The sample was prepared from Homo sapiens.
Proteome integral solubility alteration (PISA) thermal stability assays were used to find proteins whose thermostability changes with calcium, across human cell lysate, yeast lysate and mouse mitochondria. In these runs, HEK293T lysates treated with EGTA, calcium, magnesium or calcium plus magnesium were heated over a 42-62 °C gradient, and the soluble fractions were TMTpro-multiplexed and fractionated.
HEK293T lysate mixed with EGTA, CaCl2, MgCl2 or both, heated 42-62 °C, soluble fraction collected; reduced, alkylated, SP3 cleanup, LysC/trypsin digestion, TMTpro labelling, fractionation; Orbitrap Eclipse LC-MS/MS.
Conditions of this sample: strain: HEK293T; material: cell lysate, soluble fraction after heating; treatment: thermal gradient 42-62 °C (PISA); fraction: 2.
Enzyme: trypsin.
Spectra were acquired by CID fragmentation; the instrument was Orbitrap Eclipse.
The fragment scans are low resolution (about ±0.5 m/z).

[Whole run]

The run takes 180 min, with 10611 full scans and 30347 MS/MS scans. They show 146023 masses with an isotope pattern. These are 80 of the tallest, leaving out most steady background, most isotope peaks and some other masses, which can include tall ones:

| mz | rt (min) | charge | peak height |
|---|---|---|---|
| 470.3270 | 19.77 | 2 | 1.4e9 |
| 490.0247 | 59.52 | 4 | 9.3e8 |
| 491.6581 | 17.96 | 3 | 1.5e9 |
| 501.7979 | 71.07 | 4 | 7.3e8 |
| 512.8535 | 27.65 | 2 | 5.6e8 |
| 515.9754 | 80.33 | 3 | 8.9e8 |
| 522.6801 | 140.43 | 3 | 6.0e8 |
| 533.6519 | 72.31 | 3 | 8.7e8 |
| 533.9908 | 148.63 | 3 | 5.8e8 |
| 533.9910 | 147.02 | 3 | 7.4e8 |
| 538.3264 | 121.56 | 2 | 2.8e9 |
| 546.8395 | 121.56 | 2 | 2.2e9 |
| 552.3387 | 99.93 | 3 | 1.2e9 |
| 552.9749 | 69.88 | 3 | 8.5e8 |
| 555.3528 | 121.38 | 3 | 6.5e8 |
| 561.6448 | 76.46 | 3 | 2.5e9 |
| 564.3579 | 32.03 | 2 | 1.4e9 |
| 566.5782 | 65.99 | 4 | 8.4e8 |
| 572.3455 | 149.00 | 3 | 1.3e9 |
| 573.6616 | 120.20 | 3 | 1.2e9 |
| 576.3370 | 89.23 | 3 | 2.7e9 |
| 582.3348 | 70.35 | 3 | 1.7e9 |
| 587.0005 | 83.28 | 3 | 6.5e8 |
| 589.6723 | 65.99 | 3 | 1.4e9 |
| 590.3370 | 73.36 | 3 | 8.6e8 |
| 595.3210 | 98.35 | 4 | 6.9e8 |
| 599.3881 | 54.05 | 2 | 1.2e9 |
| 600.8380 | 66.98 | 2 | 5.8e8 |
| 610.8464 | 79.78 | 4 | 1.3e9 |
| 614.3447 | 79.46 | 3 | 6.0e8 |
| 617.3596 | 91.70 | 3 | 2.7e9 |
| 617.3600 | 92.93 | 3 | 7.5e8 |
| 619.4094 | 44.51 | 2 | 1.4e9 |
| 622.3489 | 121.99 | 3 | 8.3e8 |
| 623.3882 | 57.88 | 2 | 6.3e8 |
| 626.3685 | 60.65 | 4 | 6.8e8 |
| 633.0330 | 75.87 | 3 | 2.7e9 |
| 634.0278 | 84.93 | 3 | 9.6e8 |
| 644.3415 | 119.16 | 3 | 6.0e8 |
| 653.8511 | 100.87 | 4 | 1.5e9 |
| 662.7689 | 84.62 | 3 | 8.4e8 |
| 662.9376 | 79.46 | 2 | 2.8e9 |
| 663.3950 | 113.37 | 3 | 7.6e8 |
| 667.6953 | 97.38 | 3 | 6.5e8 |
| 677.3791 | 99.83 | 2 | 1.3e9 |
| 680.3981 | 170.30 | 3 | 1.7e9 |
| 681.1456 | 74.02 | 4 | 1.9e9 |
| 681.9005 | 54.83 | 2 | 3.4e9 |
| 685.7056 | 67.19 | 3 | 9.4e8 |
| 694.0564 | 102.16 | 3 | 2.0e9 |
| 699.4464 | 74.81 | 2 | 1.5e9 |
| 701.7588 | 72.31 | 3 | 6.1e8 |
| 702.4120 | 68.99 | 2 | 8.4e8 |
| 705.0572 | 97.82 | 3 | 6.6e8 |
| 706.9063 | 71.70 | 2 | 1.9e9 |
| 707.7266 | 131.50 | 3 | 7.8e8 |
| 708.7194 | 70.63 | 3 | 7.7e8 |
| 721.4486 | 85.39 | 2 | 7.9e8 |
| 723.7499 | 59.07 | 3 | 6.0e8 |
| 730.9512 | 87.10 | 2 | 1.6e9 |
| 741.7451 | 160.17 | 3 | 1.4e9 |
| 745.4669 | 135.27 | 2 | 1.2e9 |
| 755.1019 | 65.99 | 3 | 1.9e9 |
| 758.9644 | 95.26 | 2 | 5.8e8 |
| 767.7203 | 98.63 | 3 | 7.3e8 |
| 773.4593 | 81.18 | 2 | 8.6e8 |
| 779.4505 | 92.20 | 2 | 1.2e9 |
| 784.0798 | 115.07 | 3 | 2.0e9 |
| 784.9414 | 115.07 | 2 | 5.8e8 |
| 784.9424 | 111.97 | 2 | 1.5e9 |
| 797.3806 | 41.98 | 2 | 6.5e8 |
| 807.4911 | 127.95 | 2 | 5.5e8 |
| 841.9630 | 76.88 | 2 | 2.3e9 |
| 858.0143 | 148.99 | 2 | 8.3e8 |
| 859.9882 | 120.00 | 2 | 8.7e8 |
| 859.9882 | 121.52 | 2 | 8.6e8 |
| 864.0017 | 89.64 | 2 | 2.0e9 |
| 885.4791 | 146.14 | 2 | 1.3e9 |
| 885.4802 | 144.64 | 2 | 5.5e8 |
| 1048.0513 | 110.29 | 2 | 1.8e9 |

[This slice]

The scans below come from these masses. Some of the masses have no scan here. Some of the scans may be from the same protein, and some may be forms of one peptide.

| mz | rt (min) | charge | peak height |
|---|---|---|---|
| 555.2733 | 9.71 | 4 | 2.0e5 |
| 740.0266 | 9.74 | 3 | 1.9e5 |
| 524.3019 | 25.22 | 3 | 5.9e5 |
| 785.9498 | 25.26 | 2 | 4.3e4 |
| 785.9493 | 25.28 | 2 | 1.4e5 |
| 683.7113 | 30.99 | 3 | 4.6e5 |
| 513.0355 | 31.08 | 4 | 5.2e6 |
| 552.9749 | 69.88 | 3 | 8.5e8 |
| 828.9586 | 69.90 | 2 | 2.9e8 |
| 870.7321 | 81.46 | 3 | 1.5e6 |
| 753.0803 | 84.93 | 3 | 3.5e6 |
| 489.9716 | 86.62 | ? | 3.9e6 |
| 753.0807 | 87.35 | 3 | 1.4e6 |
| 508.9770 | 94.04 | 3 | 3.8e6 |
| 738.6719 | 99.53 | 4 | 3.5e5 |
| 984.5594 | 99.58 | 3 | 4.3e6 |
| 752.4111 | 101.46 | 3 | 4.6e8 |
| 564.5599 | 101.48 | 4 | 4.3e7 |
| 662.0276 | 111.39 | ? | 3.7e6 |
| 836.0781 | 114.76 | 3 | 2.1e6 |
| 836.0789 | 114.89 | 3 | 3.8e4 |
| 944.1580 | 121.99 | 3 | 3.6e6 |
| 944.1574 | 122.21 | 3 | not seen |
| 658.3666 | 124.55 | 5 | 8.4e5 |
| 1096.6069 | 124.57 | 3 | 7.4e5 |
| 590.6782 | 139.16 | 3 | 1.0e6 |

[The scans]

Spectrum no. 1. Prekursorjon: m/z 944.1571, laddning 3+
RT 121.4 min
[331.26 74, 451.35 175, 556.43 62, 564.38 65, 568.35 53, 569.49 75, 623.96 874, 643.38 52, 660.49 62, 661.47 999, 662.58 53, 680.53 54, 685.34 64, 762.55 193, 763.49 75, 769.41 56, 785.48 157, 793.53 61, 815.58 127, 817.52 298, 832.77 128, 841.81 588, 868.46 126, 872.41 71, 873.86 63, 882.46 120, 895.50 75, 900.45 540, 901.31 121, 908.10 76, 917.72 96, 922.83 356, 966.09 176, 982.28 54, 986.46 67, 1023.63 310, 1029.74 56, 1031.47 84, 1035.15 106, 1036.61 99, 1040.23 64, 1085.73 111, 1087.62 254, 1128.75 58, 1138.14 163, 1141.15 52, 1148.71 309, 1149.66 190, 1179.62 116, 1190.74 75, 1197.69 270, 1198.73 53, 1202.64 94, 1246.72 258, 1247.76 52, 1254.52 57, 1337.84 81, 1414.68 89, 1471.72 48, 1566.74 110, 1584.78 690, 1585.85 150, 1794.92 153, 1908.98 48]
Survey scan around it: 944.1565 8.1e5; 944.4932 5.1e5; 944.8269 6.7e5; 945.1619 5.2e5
Sequences that fit:
#1 LEAIETQDPSLGC[Carbamidomethyl]GLPLNC[Carbamidomethyl]TPIK[TMTpro]: 99%
Source protein: Histone chaperone ASF1B (ASF1B, Q9NVP2)
Peak assignments: y3++ 331.26 | y1 451.35 | b5 556.43 | y2 564.38 | y8++ 623.96 | y3-H2O 643.38 | y3 661.47 | y3 iso1 662.58 | y9++ 680.53 | y4 762.55 | y4 iso1 763.49 | b7 785.48 | y12++ 817.52 | b16++ 841.81 | a8 872.41 | y13++ 873.86 | b8-H2O 882.46 | b8 900.45 | b8 iso1 901.31 | y14++ 917.72 | y15++ 966.09 | y16++ 1023.63 | b19++ 1035.15 | y6 1036.61 | b20++ 1085.73 | y17++ 1087.62 | y18++ 1138.14 | y7 1149.66 | b11-H2O 1179.62 | b22++ 1190.74 | b11 1197.69 | b11 iso1 1198.73 | y19++ 1202.64 | y8 1246.72 | y8 iso1 1247.76 | b12 1254.52 | b13 1414.68 | b14 1471.72 | b15-H2O 1566.74 | b15 1584.78 | b15 iso1 1585.85 | b17 1794.92 | b18 1908.98

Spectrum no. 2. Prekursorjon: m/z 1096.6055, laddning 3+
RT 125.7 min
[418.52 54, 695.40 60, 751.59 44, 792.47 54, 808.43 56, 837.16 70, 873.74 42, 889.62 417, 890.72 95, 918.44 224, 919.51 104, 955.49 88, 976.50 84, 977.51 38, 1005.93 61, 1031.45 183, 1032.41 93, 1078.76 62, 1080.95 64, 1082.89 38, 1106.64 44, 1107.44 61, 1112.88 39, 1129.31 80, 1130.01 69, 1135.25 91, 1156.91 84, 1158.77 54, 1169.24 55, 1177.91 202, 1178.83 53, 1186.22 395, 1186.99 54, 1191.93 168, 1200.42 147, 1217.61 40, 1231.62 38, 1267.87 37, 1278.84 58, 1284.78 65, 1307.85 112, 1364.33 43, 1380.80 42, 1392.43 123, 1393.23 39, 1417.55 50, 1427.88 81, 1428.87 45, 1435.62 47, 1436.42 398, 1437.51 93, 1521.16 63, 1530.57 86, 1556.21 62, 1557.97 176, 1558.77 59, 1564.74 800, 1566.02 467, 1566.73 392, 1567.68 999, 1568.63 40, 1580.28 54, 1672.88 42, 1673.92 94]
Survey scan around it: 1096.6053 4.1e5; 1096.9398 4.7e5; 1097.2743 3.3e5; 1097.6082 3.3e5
Sequences that fit:
#1 [TMTpro]-LSGINEIPRPFSPPVTSNTSPPPAAPLAR: 99%
Source protein: F-BAR domain only protein 2 (FCHO2, Q0JRZ9)
Peak assignments: y7 695.40 | y8 792.47 | b12++ 808.43 | y17++ 837.16 | y9 889.62 | y9 iso1 890.72 | b6 918.44 | b6 iso1 919.51 | b15++ 955.49 | y10 976.50 | y10 iso1 977.51 | b7 1031.45 | b7 iso1 1032.41 | y22++ 1129.31 | b19++ 1156.91 | b20-NH3++ or y12 1191.93 | b20++ 1200.42 | b9 1284.78 | y27++ 1392.43 | y28++ 1435.62 | y17 1672.88

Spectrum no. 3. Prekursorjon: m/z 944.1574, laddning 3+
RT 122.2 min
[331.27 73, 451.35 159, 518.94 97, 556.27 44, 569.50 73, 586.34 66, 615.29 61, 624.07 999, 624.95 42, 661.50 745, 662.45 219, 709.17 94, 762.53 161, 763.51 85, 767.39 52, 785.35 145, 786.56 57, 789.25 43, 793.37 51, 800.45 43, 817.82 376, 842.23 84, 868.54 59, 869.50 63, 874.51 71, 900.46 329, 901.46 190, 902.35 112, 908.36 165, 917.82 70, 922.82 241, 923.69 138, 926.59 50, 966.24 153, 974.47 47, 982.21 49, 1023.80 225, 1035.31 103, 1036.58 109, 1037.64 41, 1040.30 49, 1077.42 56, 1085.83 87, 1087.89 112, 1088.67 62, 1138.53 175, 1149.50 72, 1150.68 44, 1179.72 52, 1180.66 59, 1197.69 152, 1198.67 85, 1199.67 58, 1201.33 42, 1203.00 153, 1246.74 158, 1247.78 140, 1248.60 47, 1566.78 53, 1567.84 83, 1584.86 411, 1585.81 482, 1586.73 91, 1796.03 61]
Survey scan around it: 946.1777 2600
The same precursor as scan 1. Recurring here: scan 1's y8++, y12++, y14++, y15++, y16++, y17++, y18++ and y19++.
Sequences that fit:
#1 LEAIETQDPSLGC[Carbamidomethyl]GLPLNC[Carbamidomethyl]TPIK[TMTpro]: 99%
Source protein: Histone chaperone ASF1B (ASF1B, Q9NVP2)
Peak assignments: y3++ 331.27 | y1 451.35 | y6++ 518.94 | b5 556.27 | y8++ 624.07 | y3 661.50 | y3 iso1 662.45 | y10++ 709.17 | y4 762.53 | y4 iso1 763.51 | b7-H2O 767.39 | b7 785.35 | y11++ 789.25 | b15++ 793.37 | y12++ 817.82 | b8 900.46 | b8 iso1 901.46 | y14++ 917.82 | y15++ 966.24 | y16++ 1023.80 | b19++ 1035.31 | y6 1036.58 | y6 iso1 1037.64 | b20++ 1085.83 | y17++ 1087.89 | y18++ 1138.53 | b11-H2O 1179.72 | b11-NH3 1180.66 | b11 1197.69 | b11 iso1 1198.67 | y19++ 1203.00 | y8 1246.74 | y8 iso1 1247.78 | b15-H2O 1566.78 | b15 1584.86 | b15 iso1 1585.81

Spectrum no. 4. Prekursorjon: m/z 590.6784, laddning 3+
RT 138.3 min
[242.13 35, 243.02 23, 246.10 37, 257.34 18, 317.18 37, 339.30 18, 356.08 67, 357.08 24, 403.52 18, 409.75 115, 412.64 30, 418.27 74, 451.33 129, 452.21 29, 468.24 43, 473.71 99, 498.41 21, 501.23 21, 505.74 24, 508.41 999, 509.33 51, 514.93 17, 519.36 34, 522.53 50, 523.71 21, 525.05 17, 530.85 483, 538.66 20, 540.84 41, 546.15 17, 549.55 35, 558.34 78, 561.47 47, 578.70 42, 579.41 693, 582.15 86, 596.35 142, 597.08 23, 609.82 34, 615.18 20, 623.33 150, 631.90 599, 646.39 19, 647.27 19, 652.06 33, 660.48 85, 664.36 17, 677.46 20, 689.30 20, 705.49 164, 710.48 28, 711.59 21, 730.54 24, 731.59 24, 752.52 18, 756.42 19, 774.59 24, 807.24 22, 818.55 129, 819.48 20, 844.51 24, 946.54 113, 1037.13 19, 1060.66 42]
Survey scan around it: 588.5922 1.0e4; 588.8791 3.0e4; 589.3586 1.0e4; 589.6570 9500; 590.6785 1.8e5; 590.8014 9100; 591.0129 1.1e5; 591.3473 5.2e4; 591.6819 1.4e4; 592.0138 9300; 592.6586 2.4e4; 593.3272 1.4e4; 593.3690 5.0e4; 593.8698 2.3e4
Sequences that fit:
#1 [TMTpro]-LTWLQNMAGK[TMTpro]: 99%
Source protein: Dedicator of cytokinesis protein 7 (DOCK7, Q96N67) (or a close relative)
Peak assignments: b4++ 409.75 | b1 418.27 | y1 451.33 | y1 iso1 452.21 | b5++ 473.71 | y2 508.41 | y2 iso1 509.33 | b2 519.36 | b6++ 530.85 | y3-H2O 561.47 | y3 579.41 | b7++ 596.35 | b8-H2O++ or b8-NH3++ 623.33 | b8++ 631.90 | b9++ 660.48 | b3 705.49 | y4 710.48 | b4 818.55 | b4 iso1 819.48 | b5 946.54 | b6 1060.66

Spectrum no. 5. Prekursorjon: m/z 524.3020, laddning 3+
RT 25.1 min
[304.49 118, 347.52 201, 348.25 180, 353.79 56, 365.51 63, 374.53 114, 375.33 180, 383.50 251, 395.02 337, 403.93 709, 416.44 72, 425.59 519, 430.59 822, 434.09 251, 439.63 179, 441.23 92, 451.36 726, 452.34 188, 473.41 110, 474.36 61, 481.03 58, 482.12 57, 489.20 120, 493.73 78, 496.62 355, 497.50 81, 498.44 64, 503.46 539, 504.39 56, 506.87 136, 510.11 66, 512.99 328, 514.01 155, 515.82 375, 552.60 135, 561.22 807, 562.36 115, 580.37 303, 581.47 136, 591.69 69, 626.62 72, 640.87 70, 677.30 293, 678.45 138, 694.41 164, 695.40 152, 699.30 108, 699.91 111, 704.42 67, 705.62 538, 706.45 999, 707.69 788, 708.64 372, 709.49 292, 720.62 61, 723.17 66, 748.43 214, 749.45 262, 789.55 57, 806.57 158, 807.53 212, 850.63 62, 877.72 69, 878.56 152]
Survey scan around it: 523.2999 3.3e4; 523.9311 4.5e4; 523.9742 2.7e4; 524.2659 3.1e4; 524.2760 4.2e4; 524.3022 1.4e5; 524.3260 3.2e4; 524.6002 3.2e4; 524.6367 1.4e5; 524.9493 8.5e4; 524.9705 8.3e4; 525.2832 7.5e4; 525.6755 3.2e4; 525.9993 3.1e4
Sequences that fit:
#1 [TMTpro]-ETGITANEK[TMTpro]: 99%
Source protein: N(6)-adenosine-methyltransferase non-catalytic subunit METTL14 (METTL14, Q9HCE5)
Peak assignments: y4++ 383.50 | b5-H2O++ 395.02 | b5++ 403.93 | y5++ or b1 434.09 | b6++ 439.63 | y1 451.36 | y1 iso1 452.34 | b7++ 496.62 | b8++ 561.22 | y2 580.37 | y2 iso1 581.47 | y3 694.41 | b4 705.62 | b5 806.57

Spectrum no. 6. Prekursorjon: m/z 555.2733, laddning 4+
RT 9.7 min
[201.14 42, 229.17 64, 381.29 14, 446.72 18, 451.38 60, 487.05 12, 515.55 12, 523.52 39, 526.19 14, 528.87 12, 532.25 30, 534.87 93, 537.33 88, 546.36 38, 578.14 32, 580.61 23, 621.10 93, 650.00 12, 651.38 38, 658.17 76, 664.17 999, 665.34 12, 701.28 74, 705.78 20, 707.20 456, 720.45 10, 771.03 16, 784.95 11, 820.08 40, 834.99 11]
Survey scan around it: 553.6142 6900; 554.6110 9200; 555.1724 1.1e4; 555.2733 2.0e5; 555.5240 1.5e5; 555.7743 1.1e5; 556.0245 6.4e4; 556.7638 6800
Sequences that fit:
#1 VEEEEERC[Carbamidomethyl]QHLQAEK[TMTpro]: 99%
Source protein: Myosin-9 (MYH9, P35579)
Peak assignments: a2 201.14 | b2 229.17 | y10+++ 534.87 | y11+++ 578.14 | y2 580.61 | y12+++ 621.10 | y3 651.38 | b10++ or y13+++ 664.17 | y14+++ 707.20 | b13++ 820.08

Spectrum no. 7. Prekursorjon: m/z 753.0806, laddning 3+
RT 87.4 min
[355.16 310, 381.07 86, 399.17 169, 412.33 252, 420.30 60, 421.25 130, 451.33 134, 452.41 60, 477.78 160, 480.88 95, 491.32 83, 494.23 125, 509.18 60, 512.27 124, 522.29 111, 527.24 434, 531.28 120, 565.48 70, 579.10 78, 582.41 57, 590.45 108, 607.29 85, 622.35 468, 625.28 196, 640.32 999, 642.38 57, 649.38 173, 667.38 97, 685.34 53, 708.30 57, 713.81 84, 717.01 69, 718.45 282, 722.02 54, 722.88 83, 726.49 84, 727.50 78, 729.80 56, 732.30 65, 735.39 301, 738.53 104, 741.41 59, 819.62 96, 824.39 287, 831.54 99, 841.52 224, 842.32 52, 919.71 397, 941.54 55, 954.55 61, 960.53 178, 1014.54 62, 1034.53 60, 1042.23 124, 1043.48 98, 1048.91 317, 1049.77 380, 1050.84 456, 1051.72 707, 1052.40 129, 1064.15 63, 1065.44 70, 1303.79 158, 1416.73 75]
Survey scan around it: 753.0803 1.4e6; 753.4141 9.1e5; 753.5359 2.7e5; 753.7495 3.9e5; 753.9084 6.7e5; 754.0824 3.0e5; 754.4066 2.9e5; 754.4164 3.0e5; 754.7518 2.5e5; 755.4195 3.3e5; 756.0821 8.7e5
Sequences that fit:
#1 [TMTpro]-DAVQLETLELPPGC[Carbamidomethyl]VRR: 99%
Source protein: Peptidyl-prolyl cis-trans isomerase FKBP10 (FKBP10, Q96AY3)
Peak assignments: y3-H2O 412.33 | b1 420.30 | y7++ 421.25 | y8++ 477.78 | b6++ 480.88 | b2 491.32 | b8-H2O++ 579.10 | y4 or b3 590.45 | y11++ 649.38 | y12++ 713.81 | b4 718.45 | y6-H2O 726.49 | y7-NH3 824.39 | b5 831.54 | y7 841.52 | y7 iso1 842.32 | y16++ 919.71 | y8 954.55 | b6 960.53 | b16++ 1042.23 | b7-H2O 1043.48 | b9 1303.79 | b10 1416.73

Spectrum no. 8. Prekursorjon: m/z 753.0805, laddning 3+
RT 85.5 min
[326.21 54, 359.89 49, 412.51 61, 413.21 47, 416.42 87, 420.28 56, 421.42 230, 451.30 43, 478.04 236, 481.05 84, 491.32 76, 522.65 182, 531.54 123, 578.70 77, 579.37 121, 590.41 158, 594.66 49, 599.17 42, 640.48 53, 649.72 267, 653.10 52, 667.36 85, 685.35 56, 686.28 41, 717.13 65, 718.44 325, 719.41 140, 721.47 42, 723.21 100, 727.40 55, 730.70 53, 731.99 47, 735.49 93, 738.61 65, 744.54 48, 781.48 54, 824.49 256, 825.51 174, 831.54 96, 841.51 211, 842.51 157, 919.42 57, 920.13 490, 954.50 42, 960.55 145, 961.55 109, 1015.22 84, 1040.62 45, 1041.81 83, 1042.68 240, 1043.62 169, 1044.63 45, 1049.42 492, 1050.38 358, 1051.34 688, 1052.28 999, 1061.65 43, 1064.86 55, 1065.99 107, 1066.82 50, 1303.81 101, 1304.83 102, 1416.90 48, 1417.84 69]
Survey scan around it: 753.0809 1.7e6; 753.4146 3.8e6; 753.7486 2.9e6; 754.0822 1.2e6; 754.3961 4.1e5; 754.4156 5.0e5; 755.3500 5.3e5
The same precursor as scan 7, but 2 min earlier. Shared peaks include that scan's b9, b10, y7, y7++, y8, y8++, y11++ and y16++.
Sequences that fit:
#1 [TMTpro]-DAVQLETLELPPGC[Carbamidomethyl]VRR: 99%
Source protein: Peptidyl-prolyl cis-trans isomerase FKBP10 (FKBP10, Q96AY3)
Peak assignments: b5++ 416.42 | b1 420.28 | y7++ 421.42 | y8++ 478.04 | b6++ 481.05 | b2 491.32 | b7++ 531.54 | y4 or b3 590.41 | y10++ 599.17 | y11-H2O++ 640.48 | y11++ 649.72 | b4 718.44 | b4 iso1 719.41 | y6-NH3 727.40 | y6 744.54 | y7-NH3 824.49 | y7-NH3 iso1 825.51 | b5 831.54 | y7 841.51 | y16++ 919.42 | y8 954.50 | b6 960.55 | b6 iso1 961.55 | b7 1061.65 | b9 1303.81 | b9 iso1 1304.83 | b10 1416.90

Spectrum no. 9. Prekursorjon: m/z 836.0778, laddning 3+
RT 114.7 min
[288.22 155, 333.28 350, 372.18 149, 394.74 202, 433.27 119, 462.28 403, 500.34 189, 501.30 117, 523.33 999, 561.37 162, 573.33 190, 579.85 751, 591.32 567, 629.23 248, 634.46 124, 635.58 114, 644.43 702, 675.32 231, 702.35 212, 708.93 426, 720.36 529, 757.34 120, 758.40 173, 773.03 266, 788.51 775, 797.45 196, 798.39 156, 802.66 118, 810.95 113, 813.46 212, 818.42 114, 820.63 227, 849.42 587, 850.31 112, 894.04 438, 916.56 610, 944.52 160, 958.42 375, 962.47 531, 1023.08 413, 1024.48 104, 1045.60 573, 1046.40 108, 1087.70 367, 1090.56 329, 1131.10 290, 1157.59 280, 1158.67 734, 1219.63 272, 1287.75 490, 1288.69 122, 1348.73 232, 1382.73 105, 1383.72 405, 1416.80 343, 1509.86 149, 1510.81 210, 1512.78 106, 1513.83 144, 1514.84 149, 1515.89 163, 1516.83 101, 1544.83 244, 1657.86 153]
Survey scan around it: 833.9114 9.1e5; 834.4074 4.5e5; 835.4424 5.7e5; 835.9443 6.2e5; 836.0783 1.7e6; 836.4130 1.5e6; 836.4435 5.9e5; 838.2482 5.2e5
Sequences that fit:
#1 [TMTpro]-QQNIQELEEQLEEEESAR: 99%
Source protein: Myosin-9 (MYH9, P35579)
Peak assignments: y3 333.28 | b4++ 394.74 | b1 433.27 | y4 462.28 | b6++ 523.33 | b2 561.37 | y5-H2O 573.33 | b7++ 579.85 | y5 591.32 | b8++ 644.43 | y6-H2O 702.35 | b9++ 708.93 | y6 720.36 | b10++ 773.03 | b4 788.51 | b11-H2O++ 820.63 | y7 849.42 | y7 iso1 850.31 | b12++ 894.04 | b5 or y15++ 916.56 | y8-H2O 944.52 | b13++ 958.42 | y8 962.47 | b14++ 1023.08 | b6 1045.60 | b6 iso1 1046.40 | b15++ 1087.70 | y9 1090.56 | b16++ 1131.10 | b17-H2O++ 1157.59 | b7 1158.67 | y10 1219.63 | b8 1287.75 | b8 iso1 1288.69 | y11 1348.73 | b9 1416.80 | b10 1544.83 | b11 1657.86

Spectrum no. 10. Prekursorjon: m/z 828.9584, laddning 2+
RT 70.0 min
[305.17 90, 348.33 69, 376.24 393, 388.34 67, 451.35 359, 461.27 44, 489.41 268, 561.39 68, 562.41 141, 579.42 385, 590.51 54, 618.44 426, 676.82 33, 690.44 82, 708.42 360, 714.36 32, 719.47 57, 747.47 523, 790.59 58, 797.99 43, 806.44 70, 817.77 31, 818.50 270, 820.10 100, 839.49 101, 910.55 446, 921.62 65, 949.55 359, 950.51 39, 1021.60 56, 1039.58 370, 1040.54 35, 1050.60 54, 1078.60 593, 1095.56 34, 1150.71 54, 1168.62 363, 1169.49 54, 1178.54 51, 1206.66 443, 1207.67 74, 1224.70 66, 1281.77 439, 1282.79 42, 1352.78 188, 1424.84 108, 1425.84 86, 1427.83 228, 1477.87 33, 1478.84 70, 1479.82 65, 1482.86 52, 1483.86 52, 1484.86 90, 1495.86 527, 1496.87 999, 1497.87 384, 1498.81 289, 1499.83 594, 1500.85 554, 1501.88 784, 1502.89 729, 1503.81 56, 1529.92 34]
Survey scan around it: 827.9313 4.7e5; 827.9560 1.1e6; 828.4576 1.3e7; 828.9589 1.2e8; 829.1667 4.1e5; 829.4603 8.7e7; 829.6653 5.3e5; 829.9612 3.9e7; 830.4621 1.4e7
Sequences that fit:
#1 [TMTpro]-ALEEAMEQK[TMTpro]: 99%
Source protein: Myosin-9 (MYH9, P35579)
Peak assignments: a1 348.33 | b1 376.24 | y1 451.35 | a2 461.27 | b2 489.41 | y2-H2O 561.39 | y2-NH3 562.41 | y2 579.42 | a3 590.51 | b3 618.44 | y3-H2O 690.44 | y3 708.42 | a4 719.47 | b4 747.47 | a5 790.59 | b5 818.50 | precursor-H2O++ 820.10 | y4 839.49 | y5 910.55 | a6 921.62 | b6 949.55 | b6 iso1 950.51 | y6-H2O 1021.60 | y6 1039.58 | y6 iso1 1040.54 | a7 1050.60 | b7 1078.60 | y7-H2O 1150.71 | y7 1168.62 | y7 iso1 1169.49 | b8 1206.66 | b8 iso1 1207.67 | y8 1281.77 | y8 iso1 1282.79

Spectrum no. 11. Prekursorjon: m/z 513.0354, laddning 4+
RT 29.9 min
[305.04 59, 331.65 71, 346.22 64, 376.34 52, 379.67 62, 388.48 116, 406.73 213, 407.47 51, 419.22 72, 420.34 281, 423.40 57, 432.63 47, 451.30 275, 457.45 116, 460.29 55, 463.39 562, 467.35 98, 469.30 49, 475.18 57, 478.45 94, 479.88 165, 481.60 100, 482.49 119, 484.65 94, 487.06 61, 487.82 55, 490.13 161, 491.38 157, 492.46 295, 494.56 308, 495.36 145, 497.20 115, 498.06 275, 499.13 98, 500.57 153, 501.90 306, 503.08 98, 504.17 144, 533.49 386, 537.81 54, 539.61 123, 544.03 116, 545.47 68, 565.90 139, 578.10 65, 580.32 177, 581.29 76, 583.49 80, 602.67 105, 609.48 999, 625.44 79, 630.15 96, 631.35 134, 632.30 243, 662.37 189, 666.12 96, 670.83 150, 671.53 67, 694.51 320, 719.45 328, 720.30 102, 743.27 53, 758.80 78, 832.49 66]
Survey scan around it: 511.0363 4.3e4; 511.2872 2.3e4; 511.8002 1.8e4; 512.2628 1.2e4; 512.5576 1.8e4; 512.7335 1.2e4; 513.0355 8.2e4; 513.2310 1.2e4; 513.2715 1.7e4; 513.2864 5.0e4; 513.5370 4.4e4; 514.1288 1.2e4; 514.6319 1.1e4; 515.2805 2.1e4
Sequences that fit:
#1 [TMTpro]-DLEGLSQRHEEK[TMTpro]: 99%
Source protein: Myosin-9 (MYH9, P35579)
Peak assignments: b1 420.34 | y1 451.30 | b6++ 460.29 | y9+++ 463.39 | y5++ 501.90 | b2 533.49 | y6++ 565.90 | y2 580.32 | y2 iso1 581.29 | b8++ 602.67 | y7++ 609.48 | b3 662.37 | y8++ 666.12 | b9++ 670.83 | y9++ 694.51 | b4 719.45 | b4 iso1 720.30 | b5 832.49

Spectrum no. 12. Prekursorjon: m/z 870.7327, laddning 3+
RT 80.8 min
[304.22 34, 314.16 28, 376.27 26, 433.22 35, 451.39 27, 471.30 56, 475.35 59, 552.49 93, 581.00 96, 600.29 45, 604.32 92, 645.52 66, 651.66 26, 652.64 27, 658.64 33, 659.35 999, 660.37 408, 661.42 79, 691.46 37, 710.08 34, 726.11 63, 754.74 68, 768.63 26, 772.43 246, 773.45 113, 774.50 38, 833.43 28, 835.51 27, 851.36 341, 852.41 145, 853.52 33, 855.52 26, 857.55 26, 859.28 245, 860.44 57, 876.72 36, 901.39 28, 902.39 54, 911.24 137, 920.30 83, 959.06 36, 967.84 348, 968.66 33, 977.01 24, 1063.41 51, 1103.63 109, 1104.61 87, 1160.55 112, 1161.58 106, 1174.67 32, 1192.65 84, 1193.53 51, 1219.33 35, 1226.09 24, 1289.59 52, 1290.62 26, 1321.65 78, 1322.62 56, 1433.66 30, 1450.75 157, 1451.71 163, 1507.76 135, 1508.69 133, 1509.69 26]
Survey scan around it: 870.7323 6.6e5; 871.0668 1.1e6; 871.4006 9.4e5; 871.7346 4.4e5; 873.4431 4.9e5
Sequences that fit:
#1 [TMTpro]-AVESC[Carbamidomethyl]PDEEEGPFSLPEEER: 99%
Source protein: Rho guanine nucleotide exchange factor 18 (ARHGEF18, Q6ZSZ5)
Peak assignments: y2 304.22 | b1 376.27 | y3 433.22 | b2 475.35 | y9++ 552.49 | y10++ 581.00 | b3 604.32 | y11++ 645.52 | y5 659.35 | y5 iso1 660.37 | b4 691.46 | y12++ 710.08 | b10++ 726.11 | y6 772.43 | y6 iso1 773.45 | b5-H2O 833.43 | b5 851.36 | b5 iso1 852.41 | y7 859.28 | y7 iso1 860.44 | b13++ 876.72 | b14-H2O++ 911.24 | b14++ 920.30 | b15-H2O++ 967.84 | b7 1063.41 | y9 1103.63 | y9 iso1 1104.61 | y10 1160.55 | b8-H2O 1174.67 | b8 1192.65 | b8 iso1 1193.53 | y11 1289.59 | y11 iso1 1290.62 | b9 1321.65 | b9 iso1 1322.62 | b10 1450.75 | b10 iso1 1451.71 | b11 1507.76 | b11 iso1 1508.69

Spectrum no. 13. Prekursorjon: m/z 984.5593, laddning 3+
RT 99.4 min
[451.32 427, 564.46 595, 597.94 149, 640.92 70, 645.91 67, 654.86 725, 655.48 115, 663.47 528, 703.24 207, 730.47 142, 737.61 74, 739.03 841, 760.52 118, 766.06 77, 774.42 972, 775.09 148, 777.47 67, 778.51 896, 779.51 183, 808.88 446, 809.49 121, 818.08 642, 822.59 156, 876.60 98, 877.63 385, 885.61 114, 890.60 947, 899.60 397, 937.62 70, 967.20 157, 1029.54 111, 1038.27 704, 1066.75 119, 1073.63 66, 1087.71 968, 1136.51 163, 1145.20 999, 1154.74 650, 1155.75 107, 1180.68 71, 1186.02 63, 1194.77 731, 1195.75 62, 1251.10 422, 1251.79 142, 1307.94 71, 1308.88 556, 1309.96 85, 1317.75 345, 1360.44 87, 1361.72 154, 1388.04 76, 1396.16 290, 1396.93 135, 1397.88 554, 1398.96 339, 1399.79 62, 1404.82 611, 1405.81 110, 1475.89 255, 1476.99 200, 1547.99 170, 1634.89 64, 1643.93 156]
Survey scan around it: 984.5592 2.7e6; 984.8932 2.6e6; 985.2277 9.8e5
Sequences that fit:
#1 [TMTpro]-K[TMTpro]LSEQNPAASYYNVDVLK[TMTpro]: 99%
Source protein: F-BAR domain only protein 2 (FCHO2, Q0JRZ9)
Peak assignments: y1 451.32 | y2 564.46 | b5++ 597.94 | b6++ 654.86 | y3 663.47 | y9++ 703.24 | b1 737.61 | y4-H2O 760.52 | b9++ or y11++ 774.42 | y4 778.51 | y4 iso1 779.51 | b10++ 818.08 | y12++ or a2 822.59 | y5 877.63 | b11-H2O++ 890.60 | b11++ 899.60 | b3 937.62 | b13-NH3++ or b13-H2O++ 1029.54 | b13++ 1038.27 | b4 1066.75 | b14++ 1087.71 | b15++ 1145.20 | y7 1154.74 | y7 iso1 1155.75 | b5 or b16++ 1194.77 | b17++ 1251.10 | b6 1308.88 | b6 iso1 1309.96 | y8 1317.75 | y9 1404.82 | y10 1475.89 | b9 1547.99 | b10 1634.89 | y12 1643.93

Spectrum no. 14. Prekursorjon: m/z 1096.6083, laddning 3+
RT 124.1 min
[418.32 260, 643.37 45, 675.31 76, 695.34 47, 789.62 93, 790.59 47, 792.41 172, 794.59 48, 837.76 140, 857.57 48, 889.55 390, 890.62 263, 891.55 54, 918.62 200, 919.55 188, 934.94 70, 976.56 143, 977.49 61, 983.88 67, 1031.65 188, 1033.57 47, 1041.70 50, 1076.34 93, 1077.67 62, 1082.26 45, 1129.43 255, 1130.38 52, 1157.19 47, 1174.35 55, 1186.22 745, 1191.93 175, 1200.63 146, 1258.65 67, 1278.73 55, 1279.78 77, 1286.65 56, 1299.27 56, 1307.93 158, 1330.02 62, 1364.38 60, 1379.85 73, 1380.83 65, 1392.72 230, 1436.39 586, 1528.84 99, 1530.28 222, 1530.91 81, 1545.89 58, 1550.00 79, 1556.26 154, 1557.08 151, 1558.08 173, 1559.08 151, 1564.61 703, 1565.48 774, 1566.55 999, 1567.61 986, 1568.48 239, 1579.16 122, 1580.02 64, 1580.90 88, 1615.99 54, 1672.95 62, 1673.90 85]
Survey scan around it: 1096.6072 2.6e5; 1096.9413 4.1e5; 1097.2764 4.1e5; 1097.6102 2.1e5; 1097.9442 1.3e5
Same precursor as scan 2, but 2 min earlier. Shared peaks include that scan's b20++, y7, y8, y9, y10, y17, y22++ and y27++.
Sequences that fit:
#1 [TMTpro]-LSGINEIPRPFSPPVTSNTSPPPAAPLAR: 99%
Source protein: F-BAR domain only protein 2 (FCHO2, Q0JRZ9)
Peak assignments: b1 418.32 | b4 675.31 | y7 695.34 | b5 789.62 | b5 iso1 790.59 | y8 792.41 | y9 889.55 | y9 iso1 890.62 | b6 918.62 | y10 976.56 | y10 iso1 977.49 | b7 1031.65 | y11 1077.67 | y22++ 1129.43 | b20++ 1200.63 | y13 1278.73 | y14 1379.85 | y14 iso1 1380.83 | y27++ 1392.72 | b11 1528.84 | b12 1615.99 | y17 1672.95

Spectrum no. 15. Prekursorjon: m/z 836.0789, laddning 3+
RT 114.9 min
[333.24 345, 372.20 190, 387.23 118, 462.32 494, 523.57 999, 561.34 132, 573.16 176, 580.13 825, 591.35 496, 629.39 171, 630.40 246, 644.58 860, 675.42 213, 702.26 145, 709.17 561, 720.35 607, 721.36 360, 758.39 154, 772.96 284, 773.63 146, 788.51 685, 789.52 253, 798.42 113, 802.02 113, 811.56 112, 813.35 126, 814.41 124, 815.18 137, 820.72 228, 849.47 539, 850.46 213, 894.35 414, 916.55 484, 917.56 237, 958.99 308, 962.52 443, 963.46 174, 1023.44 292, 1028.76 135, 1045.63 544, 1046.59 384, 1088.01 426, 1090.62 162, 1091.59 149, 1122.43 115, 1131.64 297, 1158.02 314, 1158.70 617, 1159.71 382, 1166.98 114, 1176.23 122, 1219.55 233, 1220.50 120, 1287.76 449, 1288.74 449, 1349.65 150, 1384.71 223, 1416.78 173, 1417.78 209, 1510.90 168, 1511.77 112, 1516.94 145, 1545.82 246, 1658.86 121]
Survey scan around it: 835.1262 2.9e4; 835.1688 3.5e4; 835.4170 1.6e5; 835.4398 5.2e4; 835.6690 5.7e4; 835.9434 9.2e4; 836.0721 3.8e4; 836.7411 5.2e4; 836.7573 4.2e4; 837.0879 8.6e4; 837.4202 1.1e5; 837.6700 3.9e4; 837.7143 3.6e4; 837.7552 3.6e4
The same precursor as scan 9 and at about the same time. The peaks in common include that scan's y3, y4, y5, y6, y7, y8, y9 and y10.
Sequences that fit:
#1 [TMTpro]-QQNIQELEEQLEEEESAR: 99%
Source protein: Myosin-9 (MYH9, P35579)
Peak assignments: y3 333.24 | y4 462.32 | b2 561.34 | y5 591.35 | b8++ 644.58 | b3 675.42 | b9++ 709.17 | y6 720.35 | y6 iso1 721.36 | b10++ 772.96 | b4 788.51 | b4 iso1 789.52 | b11-H2O++ 820.72 | y7 849.47 | y7 iso1 850.46 | b12++ 894.35 | b5 or y15++ 916.55 | y8 962.52 | y8 iso1 963.46 | b14++ 1023.44 | b6 1045.63 | b6 iso1 1046.59 | b15++ 1088.01 | y9 1090.62 | b7 1158.70 | b7 iso1 1159.71 | b17++ 1166.98 | y10 1219.55 | y10 iso1 1220.50 | b8 1287.76 | b8 iso1 1288.74 | b9 1416.78

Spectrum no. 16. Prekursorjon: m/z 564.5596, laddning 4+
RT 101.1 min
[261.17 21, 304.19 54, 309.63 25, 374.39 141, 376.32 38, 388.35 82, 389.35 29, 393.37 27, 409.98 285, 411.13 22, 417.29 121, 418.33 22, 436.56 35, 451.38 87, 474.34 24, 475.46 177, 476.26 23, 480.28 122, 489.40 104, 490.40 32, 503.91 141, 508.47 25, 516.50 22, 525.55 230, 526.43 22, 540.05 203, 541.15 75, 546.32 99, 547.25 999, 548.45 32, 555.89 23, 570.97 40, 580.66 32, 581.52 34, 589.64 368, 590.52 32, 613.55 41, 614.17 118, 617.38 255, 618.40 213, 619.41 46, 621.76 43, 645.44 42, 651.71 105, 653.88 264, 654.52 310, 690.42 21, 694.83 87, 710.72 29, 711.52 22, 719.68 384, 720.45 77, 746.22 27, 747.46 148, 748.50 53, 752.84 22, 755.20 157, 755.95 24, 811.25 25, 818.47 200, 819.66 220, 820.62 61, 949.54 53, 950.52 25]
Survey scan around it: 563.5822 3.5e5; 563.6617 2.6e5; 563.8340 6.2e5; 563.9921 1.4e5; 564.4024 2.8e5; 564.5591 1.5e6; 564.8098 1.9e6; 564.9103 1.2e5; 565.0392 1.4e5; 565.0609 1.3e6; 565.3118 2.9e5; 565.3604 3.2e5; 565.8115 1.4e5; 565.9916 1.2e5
Against scan 10, the neutral mass is about 598.31 Da heavier. Recurring here: scan 10's b1, b2, b4, b5 and b6.
Sequences that fit:
#1 [TMTpro]-ALEEAMEQK[TMTpro]AELER: 99%
Source protein: Myosin-9 (MYH9, P35579)
Peak assignments: y2 304.19 | b4++ 374.39 | b1 376.32 | b5++ 409.98 | y3 417.29 | y3 iso1 418.33 | b6++ 475.46 | y9+++ 480.28 | b2 489.40 | b2 iso1 490.40 | y10+++ 503.91 | y6++ 525.55 | b7++ 540.05 | y4 546.32 | y7++ 589.64 | y5 617.38 | y8++ 653.88 | y9++ 719.68 | b4 747.46 | b4 iso1 748.50 | y10++ 755.20 | b5 818.47 | y11++ 819.66 | b6 949.54 | b6 iso1 950.52

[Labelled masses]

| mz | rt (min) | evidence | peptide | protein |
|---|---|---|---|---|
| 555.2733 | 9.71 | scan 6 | VEEEEERC[Carbamidomethyl]QHLQAEK[TMTpro] | MYH9 |
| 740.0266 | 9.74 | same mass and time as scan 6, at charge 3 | VEEEEERC[Carbamidomethyl]QHLQAEK[TMTpro] | MYH9 |
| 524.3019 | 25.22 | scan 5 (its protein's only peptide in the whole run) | [TMTpro]-ETGITANEK[TMTpro] | METTL14 (rests on one peptide) |
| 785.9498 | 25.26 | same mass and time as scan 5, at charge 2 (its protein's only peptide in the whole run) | [TMTpro]-ETGITANEK[TMTpro] | METTL14 (rests on one peptide) |
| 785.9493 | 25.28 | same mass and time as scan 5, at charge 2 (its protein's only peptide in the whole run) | [TMTpro]-ETGITANEK[TMTpro] | METTL14 (rests on one peptide) |
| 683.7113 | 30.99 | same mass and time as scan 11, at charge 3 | [TMTpro]-DLEGLSQRHEEK[TMTpro] | MYH9 |
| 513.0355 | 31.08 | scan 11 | [TMTpro]-DLEGLSQRHEEK[TMTpro] | MYH9 |
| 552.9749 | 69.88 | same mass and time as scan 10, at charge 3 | [TMTpro]-ALEEAMEQK[TMTpro] | MYH9 |
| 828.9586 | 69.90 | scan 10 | [TMTpro]-ALEEAMEQK[TMTpro] | MYH9 |
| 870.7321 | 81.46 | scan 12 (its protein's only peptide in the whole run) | [TMTpro]-AVESC[Carbamidomethyl]PDEEEGPFSLPEEER | ARHGEF18 (rests on one peptide) |
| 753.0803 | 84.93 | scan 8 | [TMTpro]-DAVQLETLELPPGC[Carbamidomethyl]VRR | FKBP10 |
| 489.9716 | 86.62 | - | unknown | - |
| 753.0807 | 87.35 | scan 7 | [TMTpro]-DAVQLETLELPPGC[Carbamidomethyl]VRR | FKBP10 |
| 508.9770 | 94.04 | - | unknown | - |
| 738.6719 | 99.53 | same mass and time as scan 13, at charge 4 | [TMTpro]-K[TMTpro]LSEQNPAASYYNVDVLK[TMTpro] | FCHO2 |
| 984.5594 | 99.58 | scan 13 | [TMTpro]-K[TMTpro]LSEQNPAASYYNVDVLK[TMTpro] | FCHO2 |
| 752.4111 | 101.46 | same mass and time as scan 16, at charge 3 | [TMTpro]-ALEEAMEQK[TMTpro]AELER | MYH9 |
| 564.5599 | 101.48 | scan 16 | [TMTpro]-ALEEAMEQK[TMTpro]AELER | MYH9 |
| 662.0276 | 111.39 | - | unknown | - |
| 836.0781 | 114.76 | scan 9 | [TMTpro]-QQNIQELEEQLEEEESAR | MYH9 |
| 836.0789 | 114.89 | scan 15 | [TMTpro]-QQNIQELEEQLEEEESAR | MYH9 |
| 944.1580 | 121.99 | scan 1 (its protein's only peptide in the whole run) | LEAIETQDPSLGC[Carbamidomethyl]GLPLNC[Carbamidomethyl]TPIK[TMTpro] | ASF1B (rests on one peptide) |
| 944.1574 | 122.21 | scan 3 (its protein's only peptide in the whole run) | LEAIETQDPSLGC[Carbamidomethyl]GLPLNC[Carbamidomethyl]TPIK[TMTpro] | ASF1B (rests on one peptide) |
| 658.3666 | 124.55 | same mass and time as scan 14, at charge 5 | [TMTpro]-LSGINEIPRPFSPPVTSNTSPPPAAPLAR | FCHO2 |
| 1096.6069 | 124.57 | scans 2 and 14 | [TMTpro]-LSGINEIPRPFSPPVTSNTSPPPAAPLAR | FCHO2 |
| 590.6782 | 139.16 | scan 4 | [TMTpro]-LTWLQNMAGK[TMTpro] | DOCK7 (or a close relative) |

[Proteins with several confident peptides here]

- Scans 2, 13 and 14: 2 peptides of F-BAR domain only protein 2 (FCHO2, Q0JRZ9). These scans cover residues 477-505 and 641-658 of its 810 residues.
- Scans 6, 9, 10, 11, 15 and 16: 5 peptides of Myosin-9 (MYH9, P35579). These scans cover residues 924-938, 942-959, 1393-1404 and 1484-1497 of its 1960 residues.